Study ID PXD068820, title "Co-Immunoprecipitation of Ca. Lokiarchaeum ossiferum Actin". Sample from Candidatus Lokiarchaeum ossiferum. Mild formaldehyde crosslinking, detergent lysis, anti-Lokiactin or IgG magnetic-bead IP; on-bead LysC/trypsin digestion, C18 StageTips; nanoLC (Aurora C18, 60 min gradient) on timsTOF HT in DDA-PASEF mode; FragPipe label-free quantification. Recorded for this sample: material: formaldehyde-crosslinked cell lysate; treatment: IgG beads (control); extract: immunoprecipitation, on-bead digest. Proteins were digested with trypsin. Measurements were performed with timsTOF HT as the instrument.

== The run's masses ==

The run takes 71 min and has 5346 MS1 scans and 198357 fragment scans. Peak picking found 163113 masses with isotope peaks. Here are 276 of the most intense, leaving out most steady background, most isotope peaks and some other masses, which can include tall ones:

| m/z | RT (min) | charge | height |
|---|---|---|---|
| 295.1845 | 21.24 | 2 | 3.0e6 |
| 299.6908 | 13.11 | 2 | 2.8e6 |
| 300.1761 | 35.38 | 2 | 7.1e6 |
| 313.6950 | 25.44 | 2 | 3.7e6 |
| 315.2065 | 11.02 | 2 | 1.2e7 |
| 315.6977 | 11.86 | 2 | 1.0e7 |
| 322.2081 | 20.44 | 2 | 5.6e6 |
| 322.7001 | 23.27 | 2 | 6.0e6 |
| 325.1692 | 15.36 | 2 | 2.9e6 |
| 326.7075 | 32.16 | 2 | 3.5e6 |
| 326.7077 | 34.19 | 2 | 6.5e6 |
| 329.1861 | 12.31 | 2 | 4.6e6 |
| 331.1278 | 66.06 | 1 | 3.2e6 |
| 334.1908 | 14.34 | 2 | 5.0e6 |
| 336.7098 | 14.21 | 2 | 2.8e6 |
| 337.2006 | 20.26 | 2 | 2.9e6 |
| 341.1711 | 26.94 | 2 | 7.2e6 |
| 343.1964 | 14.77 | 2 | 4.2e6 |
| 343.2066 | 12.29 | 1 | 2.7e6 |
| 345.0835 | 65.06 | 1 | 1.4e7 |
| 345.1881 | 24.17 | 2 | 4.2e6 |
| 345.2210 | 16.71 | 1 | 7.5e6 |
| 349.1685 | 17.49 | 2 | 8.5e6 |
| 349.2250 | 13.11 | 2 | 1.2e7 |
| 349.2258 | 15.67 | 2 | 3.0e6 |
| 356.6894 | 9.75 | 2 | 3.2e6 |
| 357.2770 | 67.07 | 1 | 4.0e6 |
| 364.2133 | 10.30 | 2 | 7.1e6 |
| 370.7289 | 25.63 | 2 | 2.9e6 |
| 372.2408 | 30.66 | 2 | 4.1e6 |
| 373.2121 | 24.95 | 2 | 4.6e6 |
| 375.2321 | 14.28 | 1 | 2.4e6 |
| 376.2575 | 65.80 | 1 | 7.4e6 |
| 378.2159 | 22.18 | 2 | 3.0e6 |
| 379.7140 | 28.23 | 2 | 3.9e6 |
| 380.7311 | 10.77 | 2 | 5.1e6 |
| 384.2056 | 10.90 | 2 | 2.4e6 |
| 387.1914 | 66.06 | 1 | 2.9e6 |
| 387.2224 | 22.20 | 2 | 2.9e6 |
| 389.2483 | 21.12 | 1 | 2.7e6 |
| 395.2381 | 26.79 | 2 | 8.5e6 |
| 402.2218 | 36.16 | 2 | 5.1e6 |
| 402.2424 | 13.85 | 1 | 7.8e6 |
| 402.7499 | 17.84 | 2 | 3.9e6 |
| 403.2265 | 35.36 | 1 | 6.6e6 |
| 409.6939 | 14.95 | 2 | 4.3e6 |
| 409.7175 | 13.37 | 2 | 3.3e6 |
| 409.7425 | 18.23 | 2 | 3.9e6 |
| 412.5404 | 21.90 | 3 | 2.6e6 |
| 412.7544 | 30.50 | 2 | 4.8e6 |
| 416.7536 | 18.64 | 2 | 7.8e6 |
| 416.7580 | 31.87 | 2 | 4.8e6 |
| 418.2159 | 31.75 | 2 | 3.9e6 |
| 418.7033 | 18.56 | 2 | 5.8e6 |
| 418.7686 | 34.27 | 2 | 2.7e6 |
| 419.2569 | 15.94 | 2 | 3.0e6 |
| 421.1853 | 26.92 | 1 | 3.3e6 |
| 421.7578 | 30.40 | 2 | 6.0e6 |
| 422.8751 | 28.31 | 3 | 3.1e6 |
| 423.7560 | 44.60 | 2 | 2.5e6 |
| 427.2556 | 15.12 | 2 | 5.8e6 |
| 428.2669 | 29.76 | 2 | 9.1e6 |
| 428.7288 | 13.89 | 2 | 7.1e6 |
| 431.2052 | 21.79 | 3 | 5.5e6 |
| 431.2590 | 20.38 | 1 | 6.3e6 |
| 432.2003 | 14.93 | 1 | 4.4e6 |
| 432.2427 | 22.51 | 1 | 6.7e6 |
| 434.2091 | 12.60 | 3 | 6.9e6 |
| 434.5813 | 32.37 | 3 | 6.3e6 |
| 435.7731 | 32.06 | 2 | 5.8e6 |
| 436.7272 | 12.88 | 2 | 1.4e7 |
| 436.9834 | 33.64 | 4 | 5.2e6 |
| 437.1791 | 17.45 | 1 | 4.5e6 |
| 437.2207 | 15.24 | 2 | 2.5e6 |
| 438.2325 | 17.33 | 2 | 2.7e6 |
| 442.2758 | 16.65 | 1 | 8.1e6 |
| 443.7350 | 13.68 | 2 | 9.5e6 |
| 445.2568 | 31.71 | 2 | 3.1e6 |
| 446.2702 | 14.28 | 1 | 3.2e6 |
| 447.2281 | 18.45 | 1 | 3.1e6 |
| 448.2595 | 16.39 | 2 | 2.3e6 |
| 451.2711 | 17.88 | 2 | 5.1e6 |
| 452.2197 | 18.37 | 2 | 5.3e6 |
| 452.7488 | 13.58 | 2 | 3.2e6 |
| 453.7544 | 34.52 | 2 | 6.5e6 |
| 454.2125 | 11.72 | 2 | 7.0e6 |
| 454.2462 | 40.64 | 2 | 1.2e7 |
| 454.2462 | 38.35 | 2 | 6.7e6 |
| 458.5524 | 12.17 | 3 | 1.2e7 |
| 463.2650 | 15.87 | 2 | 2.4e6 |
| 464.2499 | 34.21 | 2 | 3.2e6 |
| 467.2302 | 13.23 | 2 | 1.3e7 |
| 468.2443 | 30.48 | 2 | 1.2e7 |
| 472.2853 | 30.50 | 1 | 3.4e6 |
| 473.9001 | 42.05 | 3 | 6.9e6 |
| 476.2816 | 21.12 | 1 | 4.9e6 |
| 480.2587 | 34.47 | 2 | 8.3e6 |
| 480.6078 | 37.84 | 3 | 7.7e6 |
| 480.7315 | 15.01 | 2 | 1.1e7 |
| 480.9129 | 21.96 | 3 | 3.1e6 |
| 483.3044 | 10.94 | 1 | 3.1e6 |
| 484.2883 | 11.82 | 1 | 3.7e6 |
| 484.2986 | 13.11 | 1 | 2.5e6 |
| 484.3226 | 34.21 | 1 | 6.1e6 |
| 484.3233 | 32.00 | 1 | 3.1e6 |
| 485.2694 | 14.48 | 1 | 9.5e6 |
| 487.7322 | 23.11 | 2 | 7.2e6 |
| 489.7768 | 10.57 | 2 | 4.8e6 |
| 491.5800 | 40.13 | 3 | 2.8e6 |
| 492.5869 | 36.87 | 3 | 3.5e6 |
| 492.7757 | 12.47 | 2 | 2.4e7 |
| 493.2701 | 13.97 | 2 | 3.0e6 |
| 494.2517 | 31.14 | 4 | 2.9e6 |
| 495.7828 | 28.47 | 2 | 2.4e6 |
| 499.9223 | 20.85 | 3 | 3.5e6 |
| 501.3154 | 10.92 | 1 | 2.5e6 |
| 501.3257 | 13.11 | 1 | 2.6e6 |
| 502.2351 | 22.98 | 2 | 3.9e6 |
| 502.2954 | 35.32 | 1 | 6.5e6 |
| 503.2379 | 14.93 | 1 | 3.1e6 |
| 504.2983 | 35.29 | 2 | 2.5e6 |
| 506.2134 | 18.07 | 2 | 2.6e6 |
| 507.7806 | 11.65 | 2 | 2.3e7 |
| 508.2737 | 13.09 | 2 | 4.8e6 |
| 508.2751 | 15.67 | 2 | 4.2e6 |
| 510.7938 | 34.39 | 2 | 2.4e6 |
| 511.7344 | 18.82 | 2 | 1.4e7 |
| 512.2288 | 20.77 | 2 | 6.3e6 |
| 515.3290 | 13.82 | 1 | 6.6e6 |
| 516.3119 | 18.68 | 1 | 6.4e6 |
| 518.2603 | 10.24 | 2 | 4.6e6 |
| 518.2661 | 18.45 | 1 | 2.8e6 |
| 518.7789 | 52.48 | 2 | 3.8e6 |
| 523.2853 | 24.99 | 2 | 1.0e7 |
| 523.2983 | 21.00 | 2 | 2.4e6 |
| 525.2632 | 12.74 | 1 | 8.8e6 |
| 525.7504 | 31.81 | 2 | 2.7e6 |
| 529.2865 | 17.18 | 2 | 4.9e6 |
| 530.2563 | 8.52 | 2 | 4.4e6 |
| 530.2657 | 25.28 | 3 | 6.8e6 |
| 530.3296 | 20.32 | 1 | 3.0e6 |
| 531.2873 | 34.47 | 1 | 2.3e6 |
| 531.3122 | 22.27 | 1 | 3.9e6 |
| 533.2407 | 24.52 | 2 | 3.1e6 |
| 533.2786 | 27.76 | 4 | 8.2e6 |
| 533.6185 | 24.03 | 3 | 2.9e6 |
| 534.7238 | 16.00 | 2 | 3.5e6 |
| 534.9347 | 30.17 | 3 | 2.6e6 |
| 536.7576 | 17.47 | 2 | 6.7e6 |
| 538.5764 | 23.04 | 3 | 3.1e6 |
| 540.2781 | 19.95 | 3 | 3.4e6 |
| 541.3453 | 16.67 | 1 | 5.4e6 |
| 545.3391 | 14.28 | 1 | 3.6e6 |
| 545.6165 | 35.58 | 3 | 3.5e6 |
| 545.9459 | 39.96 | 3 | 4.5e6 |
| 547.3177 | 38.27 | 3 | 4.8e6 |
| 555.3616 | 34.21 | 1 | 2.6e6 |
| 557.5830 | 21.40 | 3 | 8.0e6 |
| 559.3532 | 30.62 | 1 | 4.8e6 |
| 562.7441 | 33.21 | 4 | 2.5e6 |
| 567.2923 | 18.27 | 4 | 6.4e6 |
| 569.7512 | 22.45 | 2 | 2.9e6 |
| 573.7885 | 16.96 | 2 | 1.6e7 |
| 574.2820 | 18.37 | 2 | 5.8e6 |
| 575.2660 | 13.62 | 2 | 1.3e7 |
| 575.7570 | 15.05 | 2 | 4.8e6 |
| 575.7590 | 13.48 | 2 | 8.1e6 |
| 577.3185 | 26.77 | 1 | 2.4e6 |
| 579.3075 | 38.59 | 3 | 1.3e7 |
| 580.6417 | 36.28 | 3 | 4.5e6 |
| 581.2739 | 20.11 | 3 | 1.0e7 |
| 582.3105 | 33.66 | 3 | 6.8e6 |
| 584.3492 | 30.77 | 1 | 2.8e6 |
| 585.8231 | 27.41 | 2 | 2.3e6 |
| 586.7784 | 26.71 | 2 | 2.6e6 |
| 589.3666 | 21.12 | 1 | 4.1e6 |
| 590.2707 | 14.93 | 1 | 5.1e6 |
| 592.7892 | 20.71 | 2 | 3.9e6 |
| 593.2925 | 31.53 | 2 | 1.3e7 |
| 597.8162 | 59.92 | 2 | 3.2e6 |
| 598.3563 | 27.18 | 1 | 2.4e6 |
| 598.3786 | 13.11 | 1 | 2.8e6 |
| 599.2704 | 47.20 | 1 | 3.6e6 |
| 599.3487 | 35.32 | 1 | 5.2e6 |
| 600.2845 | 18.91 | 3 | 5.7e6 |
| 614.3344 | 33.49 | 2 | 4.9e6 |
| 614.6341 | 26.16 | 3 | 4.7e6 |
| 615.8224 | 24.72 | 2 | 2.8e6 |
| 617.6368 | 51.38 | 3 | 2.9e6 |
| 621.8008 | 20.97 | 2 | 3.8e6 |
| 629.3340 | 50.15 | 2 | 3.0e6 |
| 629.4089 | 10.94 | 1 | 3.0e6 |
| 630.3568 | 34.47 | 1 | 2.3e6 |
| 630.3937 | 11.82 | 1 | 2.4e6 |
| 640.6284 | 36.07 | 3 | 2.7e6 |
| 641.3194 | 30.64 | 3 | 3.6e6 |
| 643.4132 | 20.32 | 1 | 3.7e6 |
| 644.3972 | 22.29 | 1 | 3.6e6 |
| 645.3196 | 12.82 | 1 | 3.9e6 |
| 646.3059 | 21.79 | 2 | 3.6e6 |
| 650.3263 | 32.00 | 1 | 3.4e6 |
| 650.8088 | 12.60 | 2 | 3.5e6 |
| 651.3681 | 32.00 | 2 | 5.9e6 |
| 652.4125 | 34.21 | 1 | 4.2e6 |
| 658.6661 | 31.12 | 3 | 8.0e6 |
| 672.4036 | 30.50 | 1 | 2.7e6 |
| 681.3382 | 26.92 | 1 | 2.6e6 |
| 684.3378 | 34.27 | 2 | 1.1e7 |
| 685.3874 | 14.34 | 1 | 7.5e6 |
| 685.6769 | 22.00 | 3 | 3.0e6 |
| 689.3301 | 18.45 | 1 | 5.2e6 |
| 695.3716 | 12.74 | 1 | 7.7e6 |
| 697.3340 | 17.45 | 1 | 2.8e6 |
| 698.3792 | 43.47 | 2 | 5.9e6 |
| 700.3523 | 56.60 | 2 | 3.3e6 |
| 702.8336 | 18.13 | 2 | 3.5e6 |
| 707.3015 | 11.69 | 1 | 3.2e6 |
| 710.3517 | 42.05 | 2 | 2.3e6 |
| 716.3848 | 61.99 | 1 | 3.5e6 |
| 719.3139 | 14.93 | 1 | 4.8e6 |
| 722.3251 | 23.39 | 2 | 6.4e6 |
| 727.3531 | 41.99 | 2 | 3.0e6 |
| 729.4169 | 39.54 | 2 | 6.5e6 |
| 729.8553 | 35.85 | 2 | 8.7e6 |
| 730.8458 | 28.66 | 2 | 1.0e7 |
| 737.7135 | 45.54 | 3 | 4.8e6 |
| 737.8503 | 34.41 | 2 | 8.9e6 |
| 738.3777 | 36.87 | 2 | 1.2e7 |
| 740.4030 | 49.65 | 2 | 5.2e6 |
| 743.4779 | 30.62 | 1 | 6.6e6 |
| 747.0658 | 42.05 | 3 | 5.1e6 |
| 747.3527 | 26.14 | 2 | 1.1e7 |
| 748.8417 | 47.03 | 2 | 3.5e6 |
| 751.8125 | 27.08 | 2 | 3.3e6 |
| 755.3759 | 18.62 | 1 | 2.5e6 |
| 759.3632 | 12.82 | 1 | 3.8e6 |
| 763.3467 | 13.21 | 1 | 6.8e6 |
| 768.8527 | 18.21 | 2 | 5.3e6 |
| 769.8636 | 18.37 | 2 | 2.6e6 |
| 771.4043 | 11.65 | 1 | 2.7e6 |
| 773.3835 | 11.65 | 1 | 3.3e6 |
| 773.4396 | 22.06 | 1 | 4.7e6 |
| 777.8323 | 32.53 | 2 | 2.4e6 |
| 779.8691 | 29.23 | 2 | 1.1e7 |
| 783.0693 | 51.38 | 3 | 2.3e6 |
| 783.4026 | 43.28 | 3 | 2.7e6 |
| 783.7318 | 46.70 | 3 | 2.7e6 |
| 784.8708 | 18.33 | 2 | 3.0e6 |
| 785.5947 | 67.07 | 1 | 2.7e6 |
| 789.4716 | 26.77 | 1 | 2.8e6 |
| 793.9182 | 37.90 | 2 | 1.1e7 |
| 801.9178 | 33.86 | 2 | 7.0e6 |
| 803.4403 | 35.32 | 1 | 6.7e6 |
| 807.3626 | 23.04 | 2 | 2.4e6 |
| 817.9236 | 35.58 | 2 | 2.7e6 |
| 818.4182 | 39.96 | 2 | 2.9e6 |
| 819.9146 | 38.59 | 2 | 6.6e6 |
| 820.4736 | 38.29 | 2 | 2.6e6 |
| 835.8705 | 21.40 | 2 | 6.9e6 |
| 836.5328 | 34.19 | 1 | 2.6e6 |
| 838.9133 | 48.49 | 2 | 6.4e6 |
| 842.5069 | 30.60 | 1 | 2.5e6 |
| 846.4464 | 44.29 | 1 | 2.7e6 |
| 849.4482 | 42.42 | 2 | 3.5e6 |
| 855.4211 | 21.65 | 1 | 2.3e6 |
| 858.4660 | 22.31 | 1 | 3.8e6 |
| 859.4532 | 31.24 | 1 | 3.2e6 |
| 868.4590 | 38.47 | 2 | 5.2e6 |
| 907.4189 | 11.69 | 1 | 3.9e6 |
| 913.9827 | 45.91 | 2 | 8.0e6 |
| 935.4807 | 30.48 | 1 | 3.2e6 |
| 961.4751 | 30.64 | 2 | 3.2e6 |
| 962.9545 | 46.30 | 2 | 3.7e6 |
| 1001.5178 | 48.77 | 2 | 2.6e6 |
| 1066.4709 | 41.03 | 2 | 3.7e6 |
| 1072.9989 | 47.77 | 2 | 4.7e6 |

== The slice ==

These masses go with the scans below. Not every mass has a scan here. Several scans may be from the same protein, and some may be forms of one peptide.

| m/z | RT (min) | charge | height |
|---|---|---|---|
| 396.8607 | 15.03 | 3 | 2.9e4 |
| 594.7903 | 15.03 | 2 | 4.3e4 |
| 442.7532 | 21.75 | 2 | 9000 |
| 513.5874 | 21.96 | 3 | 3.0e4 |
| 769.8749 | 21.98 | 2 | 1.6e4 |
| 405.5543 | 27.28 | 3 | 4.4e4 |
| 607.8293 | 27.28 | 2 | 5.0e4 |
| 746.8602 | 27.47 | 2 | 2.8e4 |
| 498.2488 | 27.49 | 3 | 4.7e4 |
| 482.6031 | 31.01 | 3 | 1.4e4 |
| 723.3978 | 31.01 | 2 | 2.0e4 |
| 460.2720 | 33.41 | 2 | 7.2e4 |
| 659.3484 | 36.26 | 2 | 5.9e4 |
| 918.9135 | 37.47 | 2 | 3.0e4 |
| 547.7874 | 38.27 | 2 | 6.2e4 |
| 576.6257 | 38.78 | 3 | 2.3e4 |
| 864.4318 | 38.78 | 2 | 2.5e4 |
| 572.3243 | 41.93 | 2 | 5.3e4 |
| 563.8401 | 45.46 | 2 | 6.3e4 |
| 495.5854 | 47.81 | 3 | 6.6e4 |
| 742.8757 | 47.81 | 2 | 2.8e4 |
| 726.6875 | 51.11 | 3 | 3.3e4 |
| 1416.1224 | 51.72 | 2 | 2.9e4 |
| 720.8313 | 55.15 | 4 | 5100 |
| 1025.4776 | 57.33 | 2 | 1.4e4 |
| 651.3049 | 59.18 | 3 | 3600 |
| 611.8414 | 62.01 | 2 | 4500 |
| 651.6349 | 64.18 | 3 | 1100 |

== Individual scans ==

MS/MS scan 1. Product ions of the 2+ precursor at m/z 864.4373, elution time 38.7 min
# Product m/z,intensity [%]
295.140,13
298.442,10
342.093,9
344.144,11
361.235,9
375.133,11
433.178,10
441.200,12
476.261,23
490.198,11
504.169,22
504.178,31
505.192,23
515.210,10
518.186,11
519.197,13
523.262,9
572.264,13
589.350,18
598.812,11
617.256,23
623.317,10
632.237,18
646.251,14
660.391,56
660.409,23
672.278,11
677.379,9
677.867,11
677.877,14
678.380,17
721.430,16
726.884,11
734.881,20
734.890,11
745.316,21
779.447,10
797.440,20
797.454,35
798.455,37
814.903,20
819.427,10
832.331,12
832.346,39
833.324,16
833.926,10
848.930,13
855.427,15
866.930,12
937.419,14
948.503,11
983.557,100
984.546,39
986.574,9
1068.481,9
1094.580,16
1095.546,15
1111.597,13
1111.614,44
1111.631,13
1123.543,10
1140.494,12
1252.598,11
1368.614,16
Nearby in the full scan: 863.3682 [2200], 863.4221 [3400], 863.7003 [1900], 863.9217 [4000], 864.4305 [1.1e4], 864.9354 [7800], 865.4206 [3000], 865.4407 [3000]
Assignments:
b3	375.133
b4	504.178
y5	589.350
b5	617.256
y6	660.391
y12^2	677.379
y12^2 isotope	677.877
y12^2 2nd isotope	678.380
y13^2	734.890
b6	745.316
y7-H2O	779.447
y7	797.454
y14^2	814.903
b7	832.346
prec-H2O^2	855.427
y9	983.557
b9	1068.481
y10-NH3	1094.580
y10	1111.614
b11	1252.598
Sequence: VC[Carbamidomethyl]DEIQSVHAIDLTK
Confidence: 0.99

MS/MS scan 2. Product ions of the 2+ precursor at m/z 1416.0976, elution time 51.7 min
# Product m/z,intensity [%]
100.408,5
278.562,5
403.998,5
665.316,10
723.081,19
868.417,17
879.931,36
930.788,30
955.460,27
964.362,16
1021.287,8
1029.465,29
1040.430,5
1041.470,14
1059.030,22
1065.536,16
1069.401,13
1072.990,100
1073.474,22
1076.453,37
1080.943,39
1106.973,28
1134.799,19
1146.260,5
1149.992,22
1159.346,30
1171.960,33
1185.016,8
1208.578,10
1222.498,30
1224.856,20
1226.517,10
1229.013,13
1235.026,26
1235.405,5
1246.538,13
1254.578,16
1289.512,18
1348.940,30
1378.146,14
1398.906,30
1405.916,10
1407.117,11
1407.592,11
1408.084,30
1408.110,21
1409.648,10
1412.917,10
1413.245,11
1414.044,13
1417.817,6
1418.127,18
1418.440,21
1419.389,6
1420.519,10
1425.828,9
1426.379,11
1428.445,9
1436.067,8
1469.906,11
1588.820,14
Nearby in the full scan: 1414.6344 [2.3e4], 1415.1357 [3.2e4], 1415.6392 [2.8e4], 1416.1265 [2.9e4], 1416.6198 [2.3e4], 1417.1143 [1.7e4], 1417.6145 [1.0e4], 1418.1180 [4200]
Assignments: nothing assigned
Sequence: no confident match

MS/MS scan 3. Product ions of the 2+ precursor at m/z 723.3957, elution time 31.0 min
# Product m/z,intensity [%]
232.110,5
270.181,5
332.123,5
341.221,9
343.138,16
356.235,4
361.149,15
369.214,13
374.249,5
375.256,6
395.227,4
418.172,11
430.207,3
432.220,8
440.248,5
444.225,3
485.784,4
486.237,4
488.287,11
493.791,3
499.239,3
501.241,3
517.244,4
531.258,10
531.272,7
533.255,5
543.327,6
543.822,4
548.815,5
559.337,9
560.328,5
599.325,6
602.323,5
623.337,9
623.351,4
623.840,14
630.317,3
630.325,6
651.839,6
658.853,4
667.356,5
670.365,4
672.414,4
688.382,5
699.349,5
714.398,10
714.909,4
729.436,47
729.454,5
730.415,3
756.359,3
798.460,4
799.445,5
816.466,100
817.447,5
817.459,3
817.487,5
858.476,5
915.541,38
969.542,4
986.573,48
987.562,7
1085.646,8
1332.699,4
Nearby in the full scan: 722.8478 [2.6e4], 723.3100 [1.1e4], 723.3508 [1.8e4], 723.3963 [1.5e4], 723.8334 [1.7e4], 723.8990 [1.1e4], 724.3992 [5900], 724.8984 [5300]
Assignments:
internal VAV	270.181
b3-H2O	343.138
b3	361.149
y3	374.249
internal SC[Carbamidomethyl]VA	418.172
internal C[Carbamidomethyl]VAV	430.207
y4	488.287
y10^2	493.791
b5	531.258
y11^2	543.327
y5	559.337
y12^2	623.337
b6	630.325
y6	672.414
b7-H2O	699.349
prec-H2O^2	714.398
y7	729.436
b8-H2O	756.359
y8-H2O	798.460
y8-NH3	799.445
y8	816.466
y9	915.541
y10-NH3	969.542
y10	986.573
y11	1085.646
y13	1332.699
Sequence: LSC[Carbamidomethyl]VAVSGLANARK
Confidence: 0.99

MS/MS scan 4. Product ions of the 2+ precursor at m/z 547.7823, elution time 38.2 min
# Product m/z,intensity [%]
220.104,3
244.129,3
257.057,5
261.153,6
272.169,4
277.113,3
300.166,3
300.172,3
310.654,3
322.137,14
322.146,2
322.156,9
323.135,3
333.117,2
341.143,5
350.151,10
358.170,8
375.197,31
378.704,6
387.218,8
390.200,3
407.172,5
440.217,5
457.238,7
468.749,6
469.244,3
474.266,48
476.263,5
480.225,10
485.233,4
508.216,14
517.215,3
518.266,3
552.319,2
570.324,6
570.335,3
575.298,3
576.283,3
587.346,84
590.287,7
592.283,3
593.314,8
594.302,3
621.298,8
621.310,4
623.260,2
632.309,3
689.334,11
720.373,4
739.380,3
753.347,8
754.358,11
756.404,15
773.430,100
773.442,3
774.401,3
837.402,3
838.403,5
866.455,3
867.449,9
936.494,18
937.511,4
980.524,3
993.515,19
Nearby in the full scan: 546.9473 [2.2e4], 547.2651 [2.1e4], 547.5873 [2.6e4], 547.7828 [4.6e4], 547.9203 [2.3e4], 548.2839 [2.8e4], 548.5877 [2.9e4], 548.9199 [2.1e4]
Assignments:
y2-NH3	244.129
y2	261.153
internal WL	300.172
b3	322.137
internal YW-CO	322.156
internal YW	350.151
y3-NH3	358.170
y3	375.197
y6-NH3^2	378.704
y6^2	387.218
internal GYW	407.172
y4-NH3	457.238
y7^2	468.749
y4	474.266
a4	480.225
b4	508.216
y5-NH3	570.324
y5	587.346
b5	621.298
b6	720.373
y6-NH3	756.404
y6	773.430
y7	936.494
y8	993.515
Sequence: TGYWLVNNK
Confidence: 0.99

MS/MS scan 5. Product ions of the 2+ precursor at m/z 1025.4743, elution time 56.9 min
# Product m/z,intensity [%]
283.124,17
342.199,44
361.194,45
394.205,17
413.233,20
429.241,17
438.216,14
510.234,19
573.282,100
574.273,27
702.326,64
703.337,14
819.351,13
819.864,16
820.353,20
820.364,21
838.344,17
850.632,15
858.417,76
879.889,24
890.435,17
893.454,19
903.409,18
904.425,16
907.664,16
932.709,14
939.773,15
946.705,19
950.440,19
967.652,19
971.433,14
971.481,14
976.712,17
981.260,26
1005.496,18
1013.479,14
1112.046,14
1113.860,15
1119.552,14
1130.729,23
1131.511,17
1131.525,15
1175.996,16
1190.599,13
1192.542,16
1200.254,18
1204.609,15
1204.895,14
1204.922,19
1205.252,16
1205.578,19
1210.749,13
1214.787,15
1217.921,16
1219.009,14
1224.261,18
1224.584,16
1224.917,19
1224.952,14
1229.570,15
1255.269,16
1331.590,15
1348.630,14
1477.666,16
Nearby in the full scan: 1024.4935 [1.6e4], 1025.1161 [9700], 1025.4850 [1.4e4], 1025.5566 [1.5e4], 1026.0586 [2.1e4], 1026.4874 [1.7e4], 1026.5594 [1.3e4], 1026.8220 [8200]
Assignments:
b3	342.199
y2	361.194
b4	413.233
y4	573.282
y5	702.326
y13^2	819.351
y7	858.417
y8	971.481
y9	1131.525
b10	1192.542
b12	1348.630
b13	1477.666
Sequence: ILDAPYDMC[Carbamidomethyl]IGVEPDWR
Confidence: 0.99

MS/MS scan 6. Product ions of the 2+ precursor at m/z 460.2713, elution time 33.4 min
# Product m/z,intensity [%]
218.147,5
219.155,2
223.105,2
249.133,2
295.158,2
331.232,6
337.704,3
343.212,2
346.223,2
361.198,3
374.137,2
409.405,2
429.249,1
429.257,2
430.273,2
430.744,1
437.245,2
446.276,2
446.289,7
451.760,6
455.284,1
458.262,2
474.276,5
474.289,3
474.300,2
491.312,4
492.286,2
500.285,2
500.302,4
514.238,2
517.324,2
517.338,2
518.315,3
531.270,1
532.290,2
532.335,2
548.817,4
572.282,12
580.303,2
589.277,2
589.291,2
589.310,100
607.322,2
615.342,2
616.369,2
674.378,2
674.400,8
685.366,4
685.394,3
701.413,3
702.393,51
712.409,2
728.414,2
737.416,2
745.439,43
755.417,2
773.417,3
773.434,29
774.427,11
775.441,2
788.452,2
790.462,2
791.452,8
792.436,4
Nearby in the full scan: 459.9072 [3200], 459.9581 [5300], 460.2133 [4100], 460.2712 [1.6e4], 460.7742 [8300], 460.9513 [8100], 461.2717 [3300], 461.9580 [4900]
Assignments:
y2	218.147
b5^2	295.158
y3	331.232
b3	361.198
a4	446.289
prec-NH3^2	451.760
b4	474.276
b5-NH3	572.282
b5	589.310
y6	616.369
a6	674.400
b6-NH3	685.366
b6	702.393
y7-H2O	745.439
b7-H2O	755.417
b7	773.434
Sequence: RFGIDLAK
Confidence: 0.99

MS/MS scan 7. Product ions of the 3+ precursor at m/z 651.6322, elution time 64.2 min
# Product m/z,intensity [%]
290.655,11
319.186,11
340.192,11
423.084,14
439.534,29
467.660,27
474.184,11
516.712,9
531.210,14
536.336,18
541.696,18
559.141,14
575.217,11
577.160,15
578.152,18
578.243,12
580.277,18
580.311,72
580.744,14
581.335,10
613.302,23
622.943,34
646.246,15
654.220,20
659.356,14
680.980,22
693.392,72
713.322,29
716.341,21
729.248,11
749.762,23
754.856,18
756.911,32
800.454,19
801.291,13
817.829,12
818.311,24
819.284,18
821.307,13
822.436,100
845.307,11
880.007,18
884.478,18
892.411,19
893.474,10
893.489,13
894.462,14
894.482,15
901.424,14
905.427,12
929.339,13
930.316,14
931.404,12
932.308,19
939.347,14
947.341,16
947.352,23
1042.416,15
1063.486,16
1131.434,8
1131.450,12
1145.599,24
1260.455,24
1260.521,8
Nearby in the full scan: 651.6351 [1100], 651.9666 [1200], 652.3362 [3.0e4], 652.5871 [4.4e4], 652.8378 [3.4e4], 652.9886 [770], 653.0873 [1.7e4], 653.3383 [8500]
Assignments:
y4^2	290.655
b5-H2O	559.141
b5	577.160
y4	580.311
y5	693.392
b7	818.311
y6	822.436
y7	893.474
b8-H2O	929.339
b8-NH3	930.316
b8	947.341
b9-H2O	1042.416
b10	1131.450
b11	1260.521
Sequence: N[Deamidated]GDC[Carbamidomethyl]ELQELAEIYEIR
Confidence: 0.90

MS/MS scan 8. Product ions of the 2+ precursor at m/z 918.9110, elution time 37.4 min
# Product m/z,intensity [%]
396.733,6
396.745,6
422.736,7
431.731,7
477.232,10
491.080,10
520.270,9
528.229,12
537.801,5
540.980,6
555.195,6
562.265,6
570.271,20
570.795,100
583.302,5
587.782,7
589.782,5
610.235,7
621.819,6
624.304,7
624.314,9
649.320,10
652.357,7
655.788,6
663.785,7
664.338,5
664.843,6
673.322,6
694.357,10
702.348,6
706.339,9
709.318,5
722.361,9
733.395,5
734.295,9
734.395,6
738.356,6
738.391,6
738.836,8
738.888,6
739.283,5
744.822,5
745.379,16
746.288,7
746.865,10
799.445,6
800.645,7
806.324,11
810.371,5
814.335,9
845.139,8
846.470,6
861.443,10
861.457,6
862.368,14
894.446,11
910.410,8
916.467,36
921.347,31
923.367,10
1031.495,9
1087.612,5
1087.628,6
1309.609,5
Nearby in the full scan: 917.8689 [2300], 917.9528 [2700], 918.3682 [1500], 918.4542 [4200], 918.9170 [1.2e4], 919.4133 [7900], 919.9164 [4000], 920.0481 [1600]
Assignments:
y6	520.270
b5	528.229
y7	649.320
y8	706.339
b7	806.324
y17^2	862.368
prec-NH3^2	910.410
y10	916.467
b8	921.347
y11	1031.495
y13	1309.609
Sequence: LPDSDYDDPLGESTGAGK
Confidence: 0.90

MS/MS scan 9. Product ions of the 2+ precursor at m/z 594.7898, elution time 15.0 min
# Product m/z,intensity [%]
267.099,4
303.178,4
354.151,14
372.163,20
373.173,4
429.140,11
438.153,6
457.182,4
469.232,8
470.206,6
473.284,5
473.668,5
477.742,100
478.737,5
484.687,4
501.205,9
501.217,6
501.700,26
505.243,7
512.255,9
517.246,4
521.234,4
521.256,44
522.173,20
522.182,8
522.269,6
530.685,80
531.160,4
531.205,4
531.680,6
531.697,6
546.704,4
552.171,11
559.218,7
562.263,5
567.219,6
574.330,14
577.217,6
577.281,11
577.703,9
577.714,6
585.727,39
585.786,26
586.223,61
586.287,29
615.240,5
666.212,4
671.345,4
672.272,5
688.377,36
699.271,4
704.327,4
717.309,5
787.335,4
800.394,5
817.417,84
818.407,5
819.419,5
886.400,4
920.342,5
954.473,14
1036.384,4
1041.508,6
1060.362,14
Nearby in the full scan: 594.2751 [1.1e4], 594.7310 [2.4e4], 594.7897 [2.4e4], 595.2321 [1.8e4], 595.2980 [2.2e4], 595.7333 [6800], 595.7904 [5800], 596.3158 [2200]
Assignments:
y2	303.178
b3-H2O	354.151
b3	372.163
y8-NH3^2	469.232
y4	473.284
y8^2	477.742
b4	501.205
y9-H2O^2	512.255
y9^2	521.256
y5	574.330
prec-H2O^2	585.786
prec-NH3^2	586.287
y6-NH3	671.345
y6	688.377
b6-NH3	699.271
b7	787.335
y7-NH3	800.394
y7	817.417
b8	886.400
y8	954.473
y9	1041.508
Sequence: FSHENTAVQR
Confidence: 0.99

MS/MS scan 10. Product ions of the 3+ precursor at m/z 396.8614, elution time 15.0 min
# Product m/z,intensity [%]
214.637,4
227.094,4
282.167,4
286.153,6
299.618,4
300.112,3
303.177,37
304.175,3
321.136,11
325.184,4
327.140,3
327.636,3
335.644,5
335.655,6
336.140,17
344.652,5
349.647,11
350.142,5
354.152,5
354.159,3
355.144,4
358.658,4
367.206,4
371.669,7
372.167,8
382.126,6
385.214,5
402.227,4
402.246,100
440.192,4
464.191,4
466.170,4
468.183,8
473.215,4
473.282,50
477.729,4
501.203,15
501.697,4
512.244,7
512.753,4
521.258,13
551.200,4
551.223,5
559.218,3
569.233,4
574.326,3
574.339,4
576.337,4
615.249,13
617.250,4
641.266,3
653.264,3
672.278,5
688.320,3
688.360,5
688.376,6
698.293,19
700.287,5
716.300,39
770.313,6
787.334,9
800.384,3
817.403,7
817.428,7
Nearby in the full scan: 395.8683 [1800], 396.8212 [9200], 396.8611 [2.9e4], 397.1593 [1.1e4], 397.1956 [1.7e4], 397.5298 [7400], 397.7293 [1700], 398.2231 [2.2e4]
Same neutral mass as scan 9, at another charge and at about the same time. Recurring here: that scan's b4, b7, y2, y4, y5, y6, y7 and y9^2.
Assignments:
y2-NH3	286.153
b5-NH3^2	299.618
y2	303.177
b6-H2O^2	349.647
b6-NH3^2	350.142
b3-H2O	354.159
b6^2	358.658
b3	372.167
y3-NH3	385.214
y3	402.246
internal SHEN	468.183
a4	473.215
y4	473.282
b4	501.203
y9-H2O^2	512.244
y9-NH3^2	512.753
y9^2	521.258
y5	574.326
b5	615.249
y6	688.376
b6-H2O	698.293
b6	716.300
b7-NH3	770.313
b7	787.334
y7-NH3	800.384
y7	817.428
Sequence: FSHENTAVQR
Confidence: 0.99

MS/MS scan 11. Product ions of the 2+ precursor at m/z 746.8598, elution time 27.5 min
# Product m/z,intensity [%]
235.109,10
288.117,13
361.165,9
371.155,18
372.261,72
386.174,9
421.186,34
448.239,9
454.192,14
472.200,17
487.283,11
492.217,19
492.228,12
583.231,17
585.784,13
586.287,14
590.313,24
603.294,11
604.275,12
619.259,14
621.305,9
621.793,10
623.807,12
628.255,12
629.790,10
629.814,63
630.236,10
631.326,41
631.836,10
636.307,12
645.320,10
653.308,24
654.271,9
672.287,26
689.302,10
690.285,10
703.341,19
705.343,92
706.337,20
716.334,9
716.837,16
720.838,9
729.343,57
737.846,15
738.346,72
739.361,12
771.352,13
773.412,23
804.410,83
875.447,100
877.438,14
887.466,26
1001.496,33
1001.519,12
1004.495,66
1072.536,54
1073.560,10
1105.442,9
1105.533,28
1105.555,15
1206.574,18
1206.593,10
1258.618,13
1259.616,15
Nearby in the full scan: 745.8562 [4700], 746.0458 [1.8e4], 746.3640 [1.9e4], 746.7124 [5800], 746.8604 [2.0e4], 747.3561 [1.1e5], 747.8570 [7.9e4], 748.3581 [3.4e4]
Assignments:
b2	235.109
y3	372.261
b3	421.186
y4	487.283
b4	492.228
y11-NH3^2	621.305
y11^2	629.814
y12^2	703.341
prec-H2O^2	737.846
prec-NH3^2	738.346
y7	773.412
y8	887.466
y9	1001.496
y10	1072.536
y11	1258.618
y11 isotope	1259.616
Sequence: SFWANNTNADPKK
Confidence: 0.99
Probable second peptide in the scan: GETTTEAVDAATAEK [z=2] - b3 288.117, y4 448.239, y6 590.313, b6 619.259, y7 705.343, y8 804.410, y9 875.447, y10 1004.495, y11 1105.533

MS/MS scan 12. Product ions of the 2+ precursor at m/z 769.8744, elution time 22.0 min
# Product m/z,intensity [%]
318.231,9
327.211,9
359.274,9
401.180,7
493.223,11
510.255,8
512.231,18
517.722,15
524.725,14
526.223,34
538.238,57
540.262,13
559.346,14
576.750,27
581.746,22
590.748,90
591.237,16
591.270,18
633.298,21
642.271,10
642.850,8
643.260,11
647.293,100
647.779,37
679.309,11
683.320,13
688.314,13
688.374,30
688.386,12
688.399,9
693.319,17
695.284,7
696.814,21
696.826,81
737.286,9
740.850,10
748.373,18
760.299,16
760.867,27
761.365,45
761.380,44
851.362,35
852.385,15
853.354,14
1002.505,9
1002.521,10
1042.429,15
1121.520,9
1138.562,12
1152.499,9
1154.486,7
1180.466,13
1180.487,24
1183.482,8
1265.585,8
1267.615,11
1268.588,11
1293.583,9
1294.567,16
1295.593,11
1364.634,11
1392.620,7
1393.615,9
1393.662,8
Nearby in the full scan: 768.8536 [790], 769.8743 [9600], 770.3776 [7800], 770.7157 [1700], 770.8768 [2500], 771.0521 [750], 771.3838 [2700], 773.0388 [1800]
Assignments:
b3	401.180
b9-NH3^2	517.722
b9^2	526.223
b4	538.238
y5	559.346
b10-H2O^2	581.746
b10^2	590.748
internal PTDEAE	643.260
b11^2	647.293
y12-NH3^2	683.320
b12-NH3^2	688.314
y6	688.386
b12^2	696.826
prec-H2O^2	760.867
prec-NH3^2	761.365
b7	851.362
y10	1138.562
a10	1152.499
b10	1180.487
a11	1265.585
y11	1267.615
b11	1293.583
y12-H2O	1364.634
b12	1392.620
b12 isotope	1393.615
Sequence: RDEHPTDEAELVK
Confidence: 0.99

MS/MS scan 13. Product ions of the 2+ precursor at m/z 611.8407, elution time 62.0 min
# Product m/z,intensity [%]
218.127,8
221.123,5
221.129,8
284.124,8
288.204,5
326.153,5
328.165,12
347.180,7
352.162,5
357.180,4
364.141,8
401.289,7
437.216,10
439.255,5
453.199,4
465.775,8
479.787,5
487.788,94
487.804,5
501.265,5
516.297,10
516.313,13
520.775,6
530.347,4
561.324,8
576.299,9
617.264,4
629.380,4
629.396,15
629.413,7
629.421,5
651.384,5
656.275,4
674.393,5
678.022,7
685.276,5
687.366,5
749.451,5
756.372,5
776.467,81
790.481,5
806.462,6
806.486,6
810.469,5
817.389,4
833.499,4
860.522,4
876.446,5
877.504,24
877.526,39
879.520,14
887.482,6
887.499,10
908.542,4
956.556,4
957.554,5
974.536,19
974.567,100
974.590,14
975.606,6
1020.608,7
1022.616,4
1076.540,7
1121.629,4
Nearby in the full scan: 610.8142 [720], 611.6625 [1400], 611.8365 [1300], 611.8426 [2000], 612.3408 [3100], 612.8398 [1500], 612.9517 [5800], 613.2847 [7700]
Assignments:
a2	221.129
y2	288.204
b3-H2O	328.165
y3	401.289
y7^2	439.255
y8^2	487.788
y4	516.313
y9^2	561.324
y5	629.396
y6	776.467
y7	877.504
y8-H2O	956.556
y8-NH3	957.554
y8	974.567
y9	1121.629
Sequence: TFPTFIDIIR
Confidence: 0.99

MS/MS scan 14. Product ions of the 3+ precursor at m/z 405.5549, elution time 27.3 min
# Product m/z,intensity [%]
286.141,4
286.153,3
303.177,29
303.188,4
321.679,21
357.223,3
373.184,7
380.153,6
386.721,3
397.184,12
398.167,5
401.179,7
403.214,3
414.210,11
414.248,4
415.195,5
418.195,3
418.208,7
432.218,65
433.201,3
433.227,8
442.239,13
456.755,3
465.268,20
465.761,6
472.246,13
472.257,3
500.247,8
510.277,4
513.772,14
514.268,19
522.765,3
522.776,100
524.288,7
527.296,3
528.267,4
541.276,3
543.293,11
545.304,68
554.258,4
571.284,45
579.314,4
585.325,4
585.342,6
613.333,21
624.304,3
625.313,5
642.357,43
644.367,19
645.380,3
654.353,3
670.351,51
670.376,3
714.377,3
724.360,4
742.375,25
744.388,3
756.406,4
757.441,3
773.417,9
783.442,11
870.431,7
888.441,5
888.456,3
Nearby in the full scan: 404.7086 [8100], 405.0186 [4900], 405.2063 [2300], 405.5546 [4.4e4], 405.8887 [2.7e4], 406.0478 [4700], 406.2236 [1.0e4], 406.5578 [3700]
Assignments:
b3	286.141
y2-NH3	286.153
y2	303.177
internal DRE	401.179
y3-H2O	414.210
a4	414.248
y3-NH3	415.195
y3	432.218
b4	442.239
y7-NH3^2	456.755
y7^2	465.268
internal DREV	500.247
y8-H2O^2	513.772
y8-NH3^2	514.268
y8^2	522.776
y4-H2O	527.296
y4	545.304
b5-NH3	554.258
b5	571.284
y9^2	579.314
a6	642.357
y5	644.367
b6	670.351
y6	773.417
b7	783.442
Sequence: GLDREVLEQR
Confidence: 0.99

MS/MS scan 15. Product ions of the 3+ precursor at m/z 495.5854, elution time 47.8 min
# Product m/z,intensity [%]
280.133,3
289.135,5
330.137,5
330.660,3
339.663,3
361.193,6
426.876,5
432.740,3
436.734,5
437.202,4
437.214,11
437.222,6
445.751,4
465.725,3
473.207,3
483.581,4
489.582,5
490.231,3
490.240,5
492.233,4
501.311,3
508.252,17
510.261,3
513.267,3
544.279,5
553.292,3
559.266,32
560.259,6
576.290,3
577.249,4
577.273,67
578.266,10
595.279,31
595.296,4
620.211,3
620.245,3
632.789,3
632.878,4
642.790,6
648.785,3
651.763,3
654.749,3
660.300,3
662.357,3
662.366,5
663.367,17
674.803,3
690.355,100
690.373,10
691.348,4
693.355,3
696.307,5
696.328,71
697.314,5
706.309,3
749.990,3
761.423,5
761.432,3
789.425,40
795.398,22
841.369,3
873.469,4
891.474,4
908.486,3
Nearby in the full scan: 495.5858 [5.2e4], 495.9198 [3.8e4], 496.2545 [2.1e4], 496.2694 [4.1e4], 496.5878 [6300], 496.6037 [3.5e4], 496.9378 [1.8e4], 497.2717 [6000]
Assignments:
b5-H2O^2	280.133
b5^2	289.135
y6-H2O^2	339.663
b3	361.193
b8-H2O^2	436.734
y3	437.214
b8-NH3^2	437.222
b4-NH3	473.207
prec-H2O^3	489.582
b4	490.240
y4	508.252
b5-H2O	559.266
b5	577.273
y5-NH3	578.266
y5	595.279
a6	662.357
b6	690.355
y6	696.328
a7	761.432
b7	789.425
y7	795.398
y8	908.486
Sequence: RGFESIVTSAFDR
Confidence: 0.99

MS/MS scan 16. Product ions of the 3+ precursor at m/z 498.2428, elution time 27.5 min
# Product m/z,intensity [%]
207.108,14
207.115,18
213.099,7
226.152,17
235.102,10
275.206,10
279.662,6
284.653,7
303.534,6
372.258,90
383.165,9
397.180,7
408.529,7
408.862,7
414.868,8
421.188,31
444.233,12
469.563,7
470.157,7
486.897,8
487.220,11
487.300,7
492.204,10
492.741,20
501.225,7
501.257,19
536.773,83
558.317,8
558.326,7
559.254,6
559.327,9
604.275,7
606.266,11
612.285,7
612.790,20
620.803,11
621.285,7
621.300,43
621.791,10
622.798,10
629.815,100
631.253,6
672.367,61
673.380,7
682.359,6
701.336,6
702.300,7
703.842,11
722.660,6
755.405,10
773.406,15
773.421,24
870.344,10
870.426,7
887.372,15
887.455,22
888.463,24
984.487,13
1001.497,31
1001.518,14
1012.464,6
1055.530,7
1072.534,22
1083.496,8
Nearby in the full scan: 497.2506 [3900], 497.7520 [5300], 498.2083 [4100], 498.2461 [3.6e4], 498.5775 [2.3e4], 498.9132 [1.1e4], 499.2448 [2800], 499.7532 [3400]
The same neutral mass as scan 11, in a different charge state and at about the same time. Recurring here: scan 11's b3, y3, y7, y8, y9, y10 and y11^2.
Assignments:
a2	207.115
y2	275.206
y5^2	279.662
y3	372.258
b3	421.188
y8^2	444.233
y9-NH3^2	492.741
y9^2	501.257
y10^2	536.773
y5	558.326
b5	606.266
y11-H2O^2	620.803
y11-NH3^2	621.300
y11^2	629.815
y6	672.367
b6-H2O	702.300
y7-H2O	755.405
y7	773.421
y8-NH3	870.426
y8	887.455
y8 isotope	888.463
y9-NH3	984.487
y9	1001.497
y10-NH3	1055.530
y10	1072.534
Sequence: SFWANNTNADPKK
Confidence: 0.99

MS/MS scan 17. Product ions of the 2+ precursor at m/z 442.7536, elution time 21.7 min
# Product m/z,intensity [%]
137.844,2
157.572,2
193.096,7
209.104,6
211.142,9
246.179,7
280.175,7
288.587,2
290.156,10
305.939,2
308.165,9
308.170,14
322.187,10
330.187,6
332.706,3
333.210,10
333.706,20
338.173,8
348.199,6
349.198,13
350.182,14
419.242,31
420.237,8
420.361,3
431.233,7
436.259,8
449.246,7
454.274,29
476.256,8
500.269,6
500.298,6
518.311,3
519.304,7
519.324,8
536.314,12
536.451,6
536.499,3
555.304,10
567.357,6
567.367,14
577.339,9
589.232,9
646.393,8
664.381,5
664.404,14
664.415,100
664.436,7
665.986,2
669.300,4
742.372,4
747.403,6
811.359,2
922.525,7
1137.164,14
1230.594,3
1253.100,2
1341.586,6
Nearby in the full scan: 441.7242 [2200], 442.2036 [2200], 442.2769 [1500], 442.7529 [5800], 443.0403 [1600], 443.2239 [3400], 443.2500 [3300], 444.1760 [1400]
Assignments:
a2	193.096
y2	246.179
internal HAV	308.170
internal IHA	322.187
y6^2	332.706
internal PIH	348.199
b4	431.233
y4	454.274
y5	567.357
y6	664.415
Sequence: GYPIHAVK
Confidence: 0.90

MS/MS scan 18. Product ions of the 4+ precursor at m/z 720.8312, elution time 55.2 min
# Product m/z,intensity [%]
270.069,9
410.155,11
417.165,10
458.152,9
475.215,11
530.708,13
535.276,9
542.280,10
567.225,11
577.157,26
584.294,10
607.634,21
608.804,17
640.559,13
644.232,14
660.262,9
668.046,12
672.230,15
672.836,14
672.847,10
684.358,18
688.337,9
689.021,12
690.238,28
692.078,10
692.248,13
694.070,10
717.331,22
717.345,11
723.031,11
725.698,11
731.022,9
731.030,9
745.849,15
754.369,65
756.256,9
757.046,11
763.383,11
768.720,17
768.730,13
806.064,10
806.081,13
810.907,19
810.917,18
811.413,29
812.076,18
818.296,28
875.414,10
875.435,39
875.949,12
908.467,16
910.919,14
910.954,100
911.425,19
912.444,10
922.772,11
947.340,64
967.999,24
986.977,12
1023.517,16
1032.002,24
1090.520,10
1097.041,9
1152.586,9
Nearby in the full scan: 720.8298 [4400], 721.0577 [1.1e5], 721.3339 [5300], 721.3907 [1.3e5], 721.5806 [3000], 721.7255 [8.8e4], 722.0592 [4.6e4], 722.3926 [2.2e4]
Compared with scan 7, the neutral mass is about 927.42 Da heavier. Recurring here: that scan's b5, b7 and b8. Moved by the same mass, divided by the ion's charge: that scan's y4^2 to 754.369 (y12^2 here).
Assignments:
b3-H2O	270.069
b5	577.157
y15^3	607.634
b6-H2O	672.230
y11^2	672.836
y17^3	688.337
b6	690.238
y23^4	692.078
y18^3	731.030
y12-NH3^2	745.849
y12^2	754.369
y19^3	768.730
y13^2	810.907
y13^2 isotope	811.413
b7	818.296
y14^2	875.435
y15^2	910.954
b8	947.340
y17-NH3^2	1023.517
y17^2	1032.002
y19^2	1152.586
Sequence: N[Deamidated]GDC[Carbamidomethyl]ELQELAEIYEIRDHQFQGSK
Confidence: 0.85

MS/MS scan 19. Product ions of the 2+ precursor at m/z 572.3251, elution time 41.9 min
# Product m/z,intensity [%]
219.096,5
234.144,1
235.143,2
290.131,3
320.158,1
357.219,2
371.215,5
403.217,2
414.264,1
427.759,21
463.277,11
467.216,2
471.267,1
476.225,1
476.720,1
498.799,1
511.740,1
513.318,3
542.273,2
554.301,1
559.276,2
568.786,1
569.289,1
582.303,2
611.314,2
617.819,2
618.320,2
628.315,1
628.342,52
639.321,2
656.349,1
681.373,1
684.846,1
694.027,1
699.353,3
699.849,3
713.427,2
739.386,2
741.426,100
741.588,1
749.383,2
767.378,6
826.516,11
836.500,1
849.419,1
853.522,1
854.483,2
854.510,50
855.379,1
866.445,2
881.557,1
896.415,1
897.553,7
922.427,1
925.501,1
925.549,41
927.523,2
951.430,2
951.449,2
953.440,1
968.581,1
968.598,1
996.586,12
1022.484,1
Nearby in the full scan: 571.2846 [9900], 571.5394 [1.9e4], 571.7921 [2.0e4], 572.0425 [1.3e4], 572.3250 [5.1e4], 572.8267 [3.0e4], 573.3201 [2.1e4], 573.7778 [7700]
Assignments:
y2	219.096
y3	290.131
b7^2	371.215
y4	403.217
b8^2	427.759
b9^2	463.277
b10^2	498.799
b5	513.318
b6-NH3	611.314
b6	628.342
a7	713.427
b7	741.426
a8	826.516
b8-H2O	836.500
b8	854.510
a9	897.553
b9	925.549
b10	996.586
Sequence: RLTAADIIAAE
Confidence: 0.99

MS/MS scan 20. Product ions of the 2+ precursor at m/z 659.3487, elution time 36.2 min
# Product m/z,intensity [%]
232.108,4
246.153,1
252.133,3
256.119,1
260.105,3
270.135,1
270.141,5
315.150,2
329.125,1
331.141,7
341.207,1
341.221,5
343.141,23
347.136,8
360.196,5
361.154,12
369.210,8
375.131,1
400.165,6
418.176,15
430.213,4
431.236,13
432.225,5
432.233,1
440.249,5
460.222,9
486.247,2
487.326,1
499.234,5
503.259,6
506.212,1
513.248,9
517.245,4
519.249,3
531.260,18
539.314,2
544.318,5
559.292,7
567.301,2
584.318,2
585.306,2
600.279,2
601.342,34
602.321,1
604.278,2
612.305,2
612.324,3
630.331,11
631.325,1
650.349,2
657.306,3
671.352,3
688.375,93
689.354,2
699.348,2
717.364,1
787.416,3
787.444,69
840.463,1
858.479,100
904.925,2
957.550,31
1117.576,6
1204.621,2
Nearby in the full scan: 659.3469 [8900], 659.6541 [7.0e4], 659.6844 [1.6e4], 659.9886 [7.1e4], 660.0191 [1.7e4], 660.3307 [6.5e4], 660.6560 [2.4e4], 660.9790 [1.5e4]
Relative to scan 3, the neutral mass is about 128.09 Da lighter. Shared peaks include that scan's b3, b5 and b6. Moved by the same mass: that scan's y3 to 246.153 (y2 here), y4 to 360.196 (y3 here), y5 to 431.236 (y4 here), y6 to 544.318 (y5 here), y7 to 601.342 (y6 here).
Assignments:
y2	246.153
internal C[Carbamidomethyl]V	260.105
internal C[Carbamidomethyl]VA	331.141
b3-H2O	343.141
internal SC[Carbamidomethyl]V	347.136
y3	360.196
b3	361.154
internal SC[Carbamidomethyl]VA	418.176
internal C[Carbamidomethyl]VAV	430.213
y4	431.236
a4	432.225
b4	460.222
b5-H2O	513.248
b5	531.260
y5	544.318
y11^2	559.292
y6-NH3	584.318
y6	601.342
b6-H2O	612.324
b6	630.331
prec-H2O^2	650.349
y7-NH3	671.352
y7	688.375
b7-H2O	699.348
b7	717.364
y8	787.444
y9-H2O	840.463
y9	858.479
y10	957.550
y11	1117.576
y12	1204.621
Sequence: LSC[Carbamidomethyl]VAVSGLANAR
Confidence: 0.99

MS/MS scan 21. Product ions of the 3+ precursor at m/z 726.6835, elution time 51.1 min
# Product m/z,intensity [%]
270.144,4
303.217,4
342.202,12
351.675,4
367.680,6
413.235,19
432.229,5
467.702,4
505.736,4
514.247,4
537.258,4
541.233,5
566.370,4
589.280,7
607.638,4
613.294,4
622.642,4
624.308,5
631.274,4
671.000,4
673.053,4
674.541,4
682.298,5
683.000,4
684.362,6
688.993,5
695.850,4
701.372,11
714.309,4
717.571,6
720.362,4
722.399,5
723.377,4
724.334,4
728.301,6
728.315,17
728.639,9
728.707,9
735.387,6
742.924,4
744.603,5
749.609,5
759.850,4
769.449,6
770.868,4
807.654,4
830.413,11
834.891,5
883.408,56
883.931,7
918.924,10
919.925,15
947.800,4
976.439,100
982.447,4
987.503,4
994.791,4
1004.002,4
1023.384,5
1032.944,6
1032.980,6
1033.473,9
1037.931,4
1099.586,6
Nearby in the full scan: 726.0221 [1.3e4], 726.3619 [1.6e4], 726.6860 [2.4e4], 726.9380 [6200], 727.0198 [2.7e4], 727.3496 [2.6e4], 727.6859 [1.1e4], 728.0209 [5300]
Compared with scan 5, this peptide measures about 128.09 Da heavier. Shared peaks include that scan's b3 and b4. Moved by the same mass, divided by the ion's charge: scan 5's y4 to 701.372 (y5 here), y5 to 830.413 (y6 here), y8 to 1099.586 (y9 here), y13^2 to 883.408 (y14^2 here).
Assignments:
y2	303.217
b3	342.202
b4	413.235
y17^3	688.993
y5	701.372
y6	830.413
y13^2	834.891
y14^2	883.408
y15^2	918.924
y16^2	976.439
y17^2	1032.980
y17^2 isotope	1033.473
y9	1099.586
Sequence: ILDAPYDMC[Carbamidomethyl]IGVEPDWRK
Confidence: 0.99

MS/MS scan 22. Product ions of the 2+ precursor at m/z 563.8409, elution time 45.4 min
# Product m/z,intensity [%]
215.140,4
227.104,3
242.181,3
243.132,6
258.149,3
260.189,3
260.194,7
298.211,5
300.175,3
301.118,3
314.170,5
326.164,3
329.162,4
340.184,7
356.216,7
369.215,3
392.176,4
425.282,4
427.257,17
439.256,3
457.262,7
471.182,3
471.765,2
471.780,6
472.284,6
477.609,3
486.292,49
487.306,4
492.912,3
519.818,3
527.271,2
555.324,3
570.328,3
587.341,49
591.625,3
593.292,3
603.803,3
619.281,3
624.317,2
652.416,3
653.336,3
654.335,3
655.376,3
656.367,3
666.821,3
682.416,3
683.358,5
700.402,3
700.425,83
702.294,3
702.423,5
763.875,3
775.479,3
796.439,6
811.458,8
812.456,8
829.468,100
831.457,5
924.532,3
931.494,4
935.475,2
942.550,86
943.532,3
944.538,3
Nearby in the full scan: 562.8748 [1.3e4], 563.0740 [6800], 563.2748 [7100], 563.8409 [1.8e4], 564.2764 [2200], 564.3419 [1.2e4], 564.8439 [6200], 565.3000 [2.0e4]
Assignments:
internal IT	215.140
internal PE	227.104
internal IE	243.132
y2	260.194
b3	298.211
internal PEI	340.184
internal IIE	356.216
b4	427.257
y8^2	471.780
y8^2 isotope	472.284
y4	486.292
prec-NH3^2	555.324
y5	587.341
y6-H2O	682.416
y6	700.425
y7-H2O	811.458
y7-H2O isotope	812.456
y7	829.468
y8-H2O	924.532
y8	942.550
Sequence: AIIEITPEIK
Confidence: 0.99

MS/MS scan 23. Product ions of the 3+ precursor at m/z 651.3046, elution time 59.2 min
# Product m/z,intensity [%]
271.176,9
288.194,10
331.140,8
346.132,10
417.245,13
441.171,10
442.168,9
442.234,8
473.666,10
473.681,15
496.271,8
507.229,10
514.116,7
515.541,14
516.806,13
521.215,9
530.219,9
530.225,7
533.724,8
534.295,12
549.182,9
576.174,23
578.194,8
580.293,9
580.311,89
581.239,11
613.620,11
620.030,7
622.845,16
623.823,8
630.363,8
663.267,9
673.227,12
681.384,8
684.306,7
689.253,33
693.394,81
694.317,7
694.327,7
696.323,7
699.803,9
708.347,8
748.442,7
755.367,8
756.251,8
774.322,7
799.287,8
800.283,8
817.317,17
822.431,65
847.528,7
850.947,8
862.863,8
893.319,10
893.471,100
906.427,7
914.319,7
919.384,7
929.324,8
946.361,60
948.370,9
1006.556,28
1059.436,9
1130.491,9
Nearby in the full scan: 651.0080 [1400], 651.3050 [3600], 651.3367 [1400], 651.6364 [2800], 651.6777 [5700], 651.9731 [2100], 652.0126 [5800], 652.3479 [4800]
Relative to scan 7, this peptide measures about 0.98 Da lighter. Shared peaks include that scan's y4, y5, y6 and y7. Moved by the same mass: scan 7's b5 to 576.174, b7 to 817.317, b8 to 946.361, b10 to 1130.491.
Assignments:
y2-NH3	271.176
y3	417.245
b5	576.174
y4	580.311
y10-NH3^2	623.823
b6	689.253
y5	693.394
b7-NH3	800.283
b7	817.317
y6	822.431
y7	893.471
b8-NH3	929.324
b8	946.361
y8	1006.556
b9	1059.436
b10	1130.491
Sequence: NGDC[Carbamidomethyl]ELQELAEIYEIR
Confidence: 0.99

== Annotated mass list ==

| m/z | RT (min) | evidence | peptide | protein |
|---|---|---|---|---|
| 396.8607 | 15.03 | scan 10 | FSHENTAVQR | NAD(P)H-quinone oxidoreductase subunit I, chloroplastic (A0ABY6HR14) |
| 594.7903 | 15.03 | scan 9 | FSHENTAVQR | NAD(P)H-quinone oxidoreductase subunit I, chloroplastic (A0ABY6HR14) |
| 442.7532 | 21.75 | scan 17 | GYPIHAVK | MobA-like NTP transferase domain-containing protein (A0ABY6HWM5) |
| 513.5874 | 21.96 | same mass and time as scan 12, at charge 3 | RDEHPTDEAELVK | MobA-like NTP transferase domain-containing protein (A0ABY6HWM5) |
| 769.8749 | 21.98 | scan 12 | RDEHPTDEAELVK | MobA-like NTP transferase domain-containing protein (A0ABY6HWM5) |
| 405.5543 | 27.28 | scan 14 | GLDREVLEQR | NAD(P)H-quinone oxidoreductase subunit I, chloroplastic (A0ABY6HR14) |
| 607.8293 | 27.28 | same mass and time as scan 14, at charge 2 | GLDREVLEQR | NAD(P)H-quinone oxidoreductase subunit I, chloroplastic (A0ABY6HR14) |
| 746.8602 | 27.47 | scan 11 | SFWANNTNADPKK | NAD(P)H-quinone oxidoreductase subunit I, chloroplastic (A0ABY6HR14) |
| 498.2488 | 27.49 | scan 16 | SFWANNTNADPKK | NAD(P)H-quinone oxidoreductase subunit I, chloroplastic (A0ABY6HR14) |
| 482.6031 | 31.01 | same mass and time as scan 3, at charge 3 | LSC[Carbamidomethyl]VAVSGLANARK | NAD(P)H-quinone oxidoreductase subunit I, chloroplastic (A0ABY6HR14) |
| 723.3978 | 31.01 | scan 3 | LSC[Carbamidomethyl]VAVSGLANARK | NAD(P)H-quinone oxidoreductase subunit I, chloroplastic (A0ABY6HR14) |
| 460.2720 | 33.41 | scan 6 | RFGIDLAK | NAD(P)H-quinone oxidoreductase subunit I, chloroplastic (A0ABY6HR14) |
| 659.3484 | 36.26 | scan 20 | LSC[Carbamidomethyl]VAVSGLANAR | NAD(P)H-quinone oxidoreductase subunit I, chloroplastic (A0ABY6HR14) |
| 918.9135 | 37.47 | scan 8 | LPDSDYDDPLGESTGAGK | NAD(P)H-quinone oxidoreductase subunit I, chloroplastic (A0ABY6HR14) |
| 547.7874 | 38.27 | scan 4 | TGYWLVNNK | NAD(P)H-quinone oxidoreductase subunit I, chloroplastic (A0ABY6HR14) |
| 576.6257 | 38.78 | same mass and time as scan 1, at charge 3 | VC[Carbamidomethyl]DEIQSVHAIDLTK | NAD(P)H-quinone oxidoreductase subunit I, chloroplastic (A0ABY6HR14) |
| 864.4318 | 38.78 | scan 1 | VC[Carbamidomethyl]DEIQSVHAIDLTK | NAD(P)H-quinone oxidoreductase subunit I, chloroplastic (A0ABY6HR14) |
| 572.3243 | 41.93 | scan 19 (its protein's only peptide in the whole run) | RLTAADIIAAE | Transcription factor CBF/NF-Y/archaeal histone domain-containing protein (A0ABY6HSR9) (rests on one peptide) |
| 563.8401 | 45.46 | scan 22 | AIIEITPEIK | NAD(P)H-quinone oxidoreductase subunit I, chloroplastic (A0ABY6HR14) |
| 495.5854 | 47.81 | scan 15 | RGFESIVTSAFDR | NAD(P)H-quinone oxidoreductase subunit I, chloroplastic (A0ABY6HR14) |
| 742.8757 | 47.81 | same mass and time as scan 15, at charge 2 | RGFESIVTSAFDR | NAD(P)H-quinone oxidoreductase subunit I, chloroplastic (A0ABY6HR14) |
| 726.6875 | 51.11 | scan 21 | ILDAPYDMC[Carbamidomethyl]IGVEPDWRK | MobA-like NTP transferase domain-containing protein (A0ABY6HWM5) |
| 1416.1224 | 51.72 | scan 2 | unknown | - |
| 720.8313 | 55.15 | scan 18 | N[Deamidated]GDC[Carbamidomethyl]ELQELAEIYEIRDHQFQGSK | NAD(P)H-quinone oxidoreductase subunit I, chloroplastic (A0ABY6HR14) |
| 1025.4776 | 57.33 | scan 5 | ILDAPYDMC[Carbamidomethyl]IGVEPDWR | MobA-like NTP transferase domain-containing protein (A0ABY6HWM5) |
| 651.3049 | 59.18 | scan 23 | NGDC[Carbamidomethyl]ELQELAEIYEIR | NAD(P)H-quinone oxidoreductase subunit I, chloroplastic (A0ABY6HR14) |
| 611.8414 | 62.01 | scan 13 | TFPTFIDIIR | VWA domain-containing protein (A0ABY6HKT9) |
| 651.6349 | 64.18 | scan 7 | N[Deamidated]GDC[Carbamidomethyl]ELQELAEIYEIR | NAD(P)H-quinone oxidoreductase subunit I, chloroplastic (A0ABY6HR14) |

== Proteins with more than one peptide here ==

- Scans 1, 3, 4, 6, 7, 8, 9, 10, 11, 14, 15, 16, 18, 20, 22 and 23: 13 peptides of NAD(P)H-quinone oxidoreductase subunit I, chloroplastic (NEF87_001209, A0ABY6HR14). These scans cover residues 106-129, 157-184, 335-347, 391-416, 431-439, 458-481, 515-524 and 539-548 of its 579 residues.
- Scans 5, 12, 17 and 21: 4 peptides of MobA-like NTP transferase domain-containing protein (NEF87_004220, A0ABY6HWM5). These scans cover residues 177-194, 199-211 and 290-297 of its 323 residues.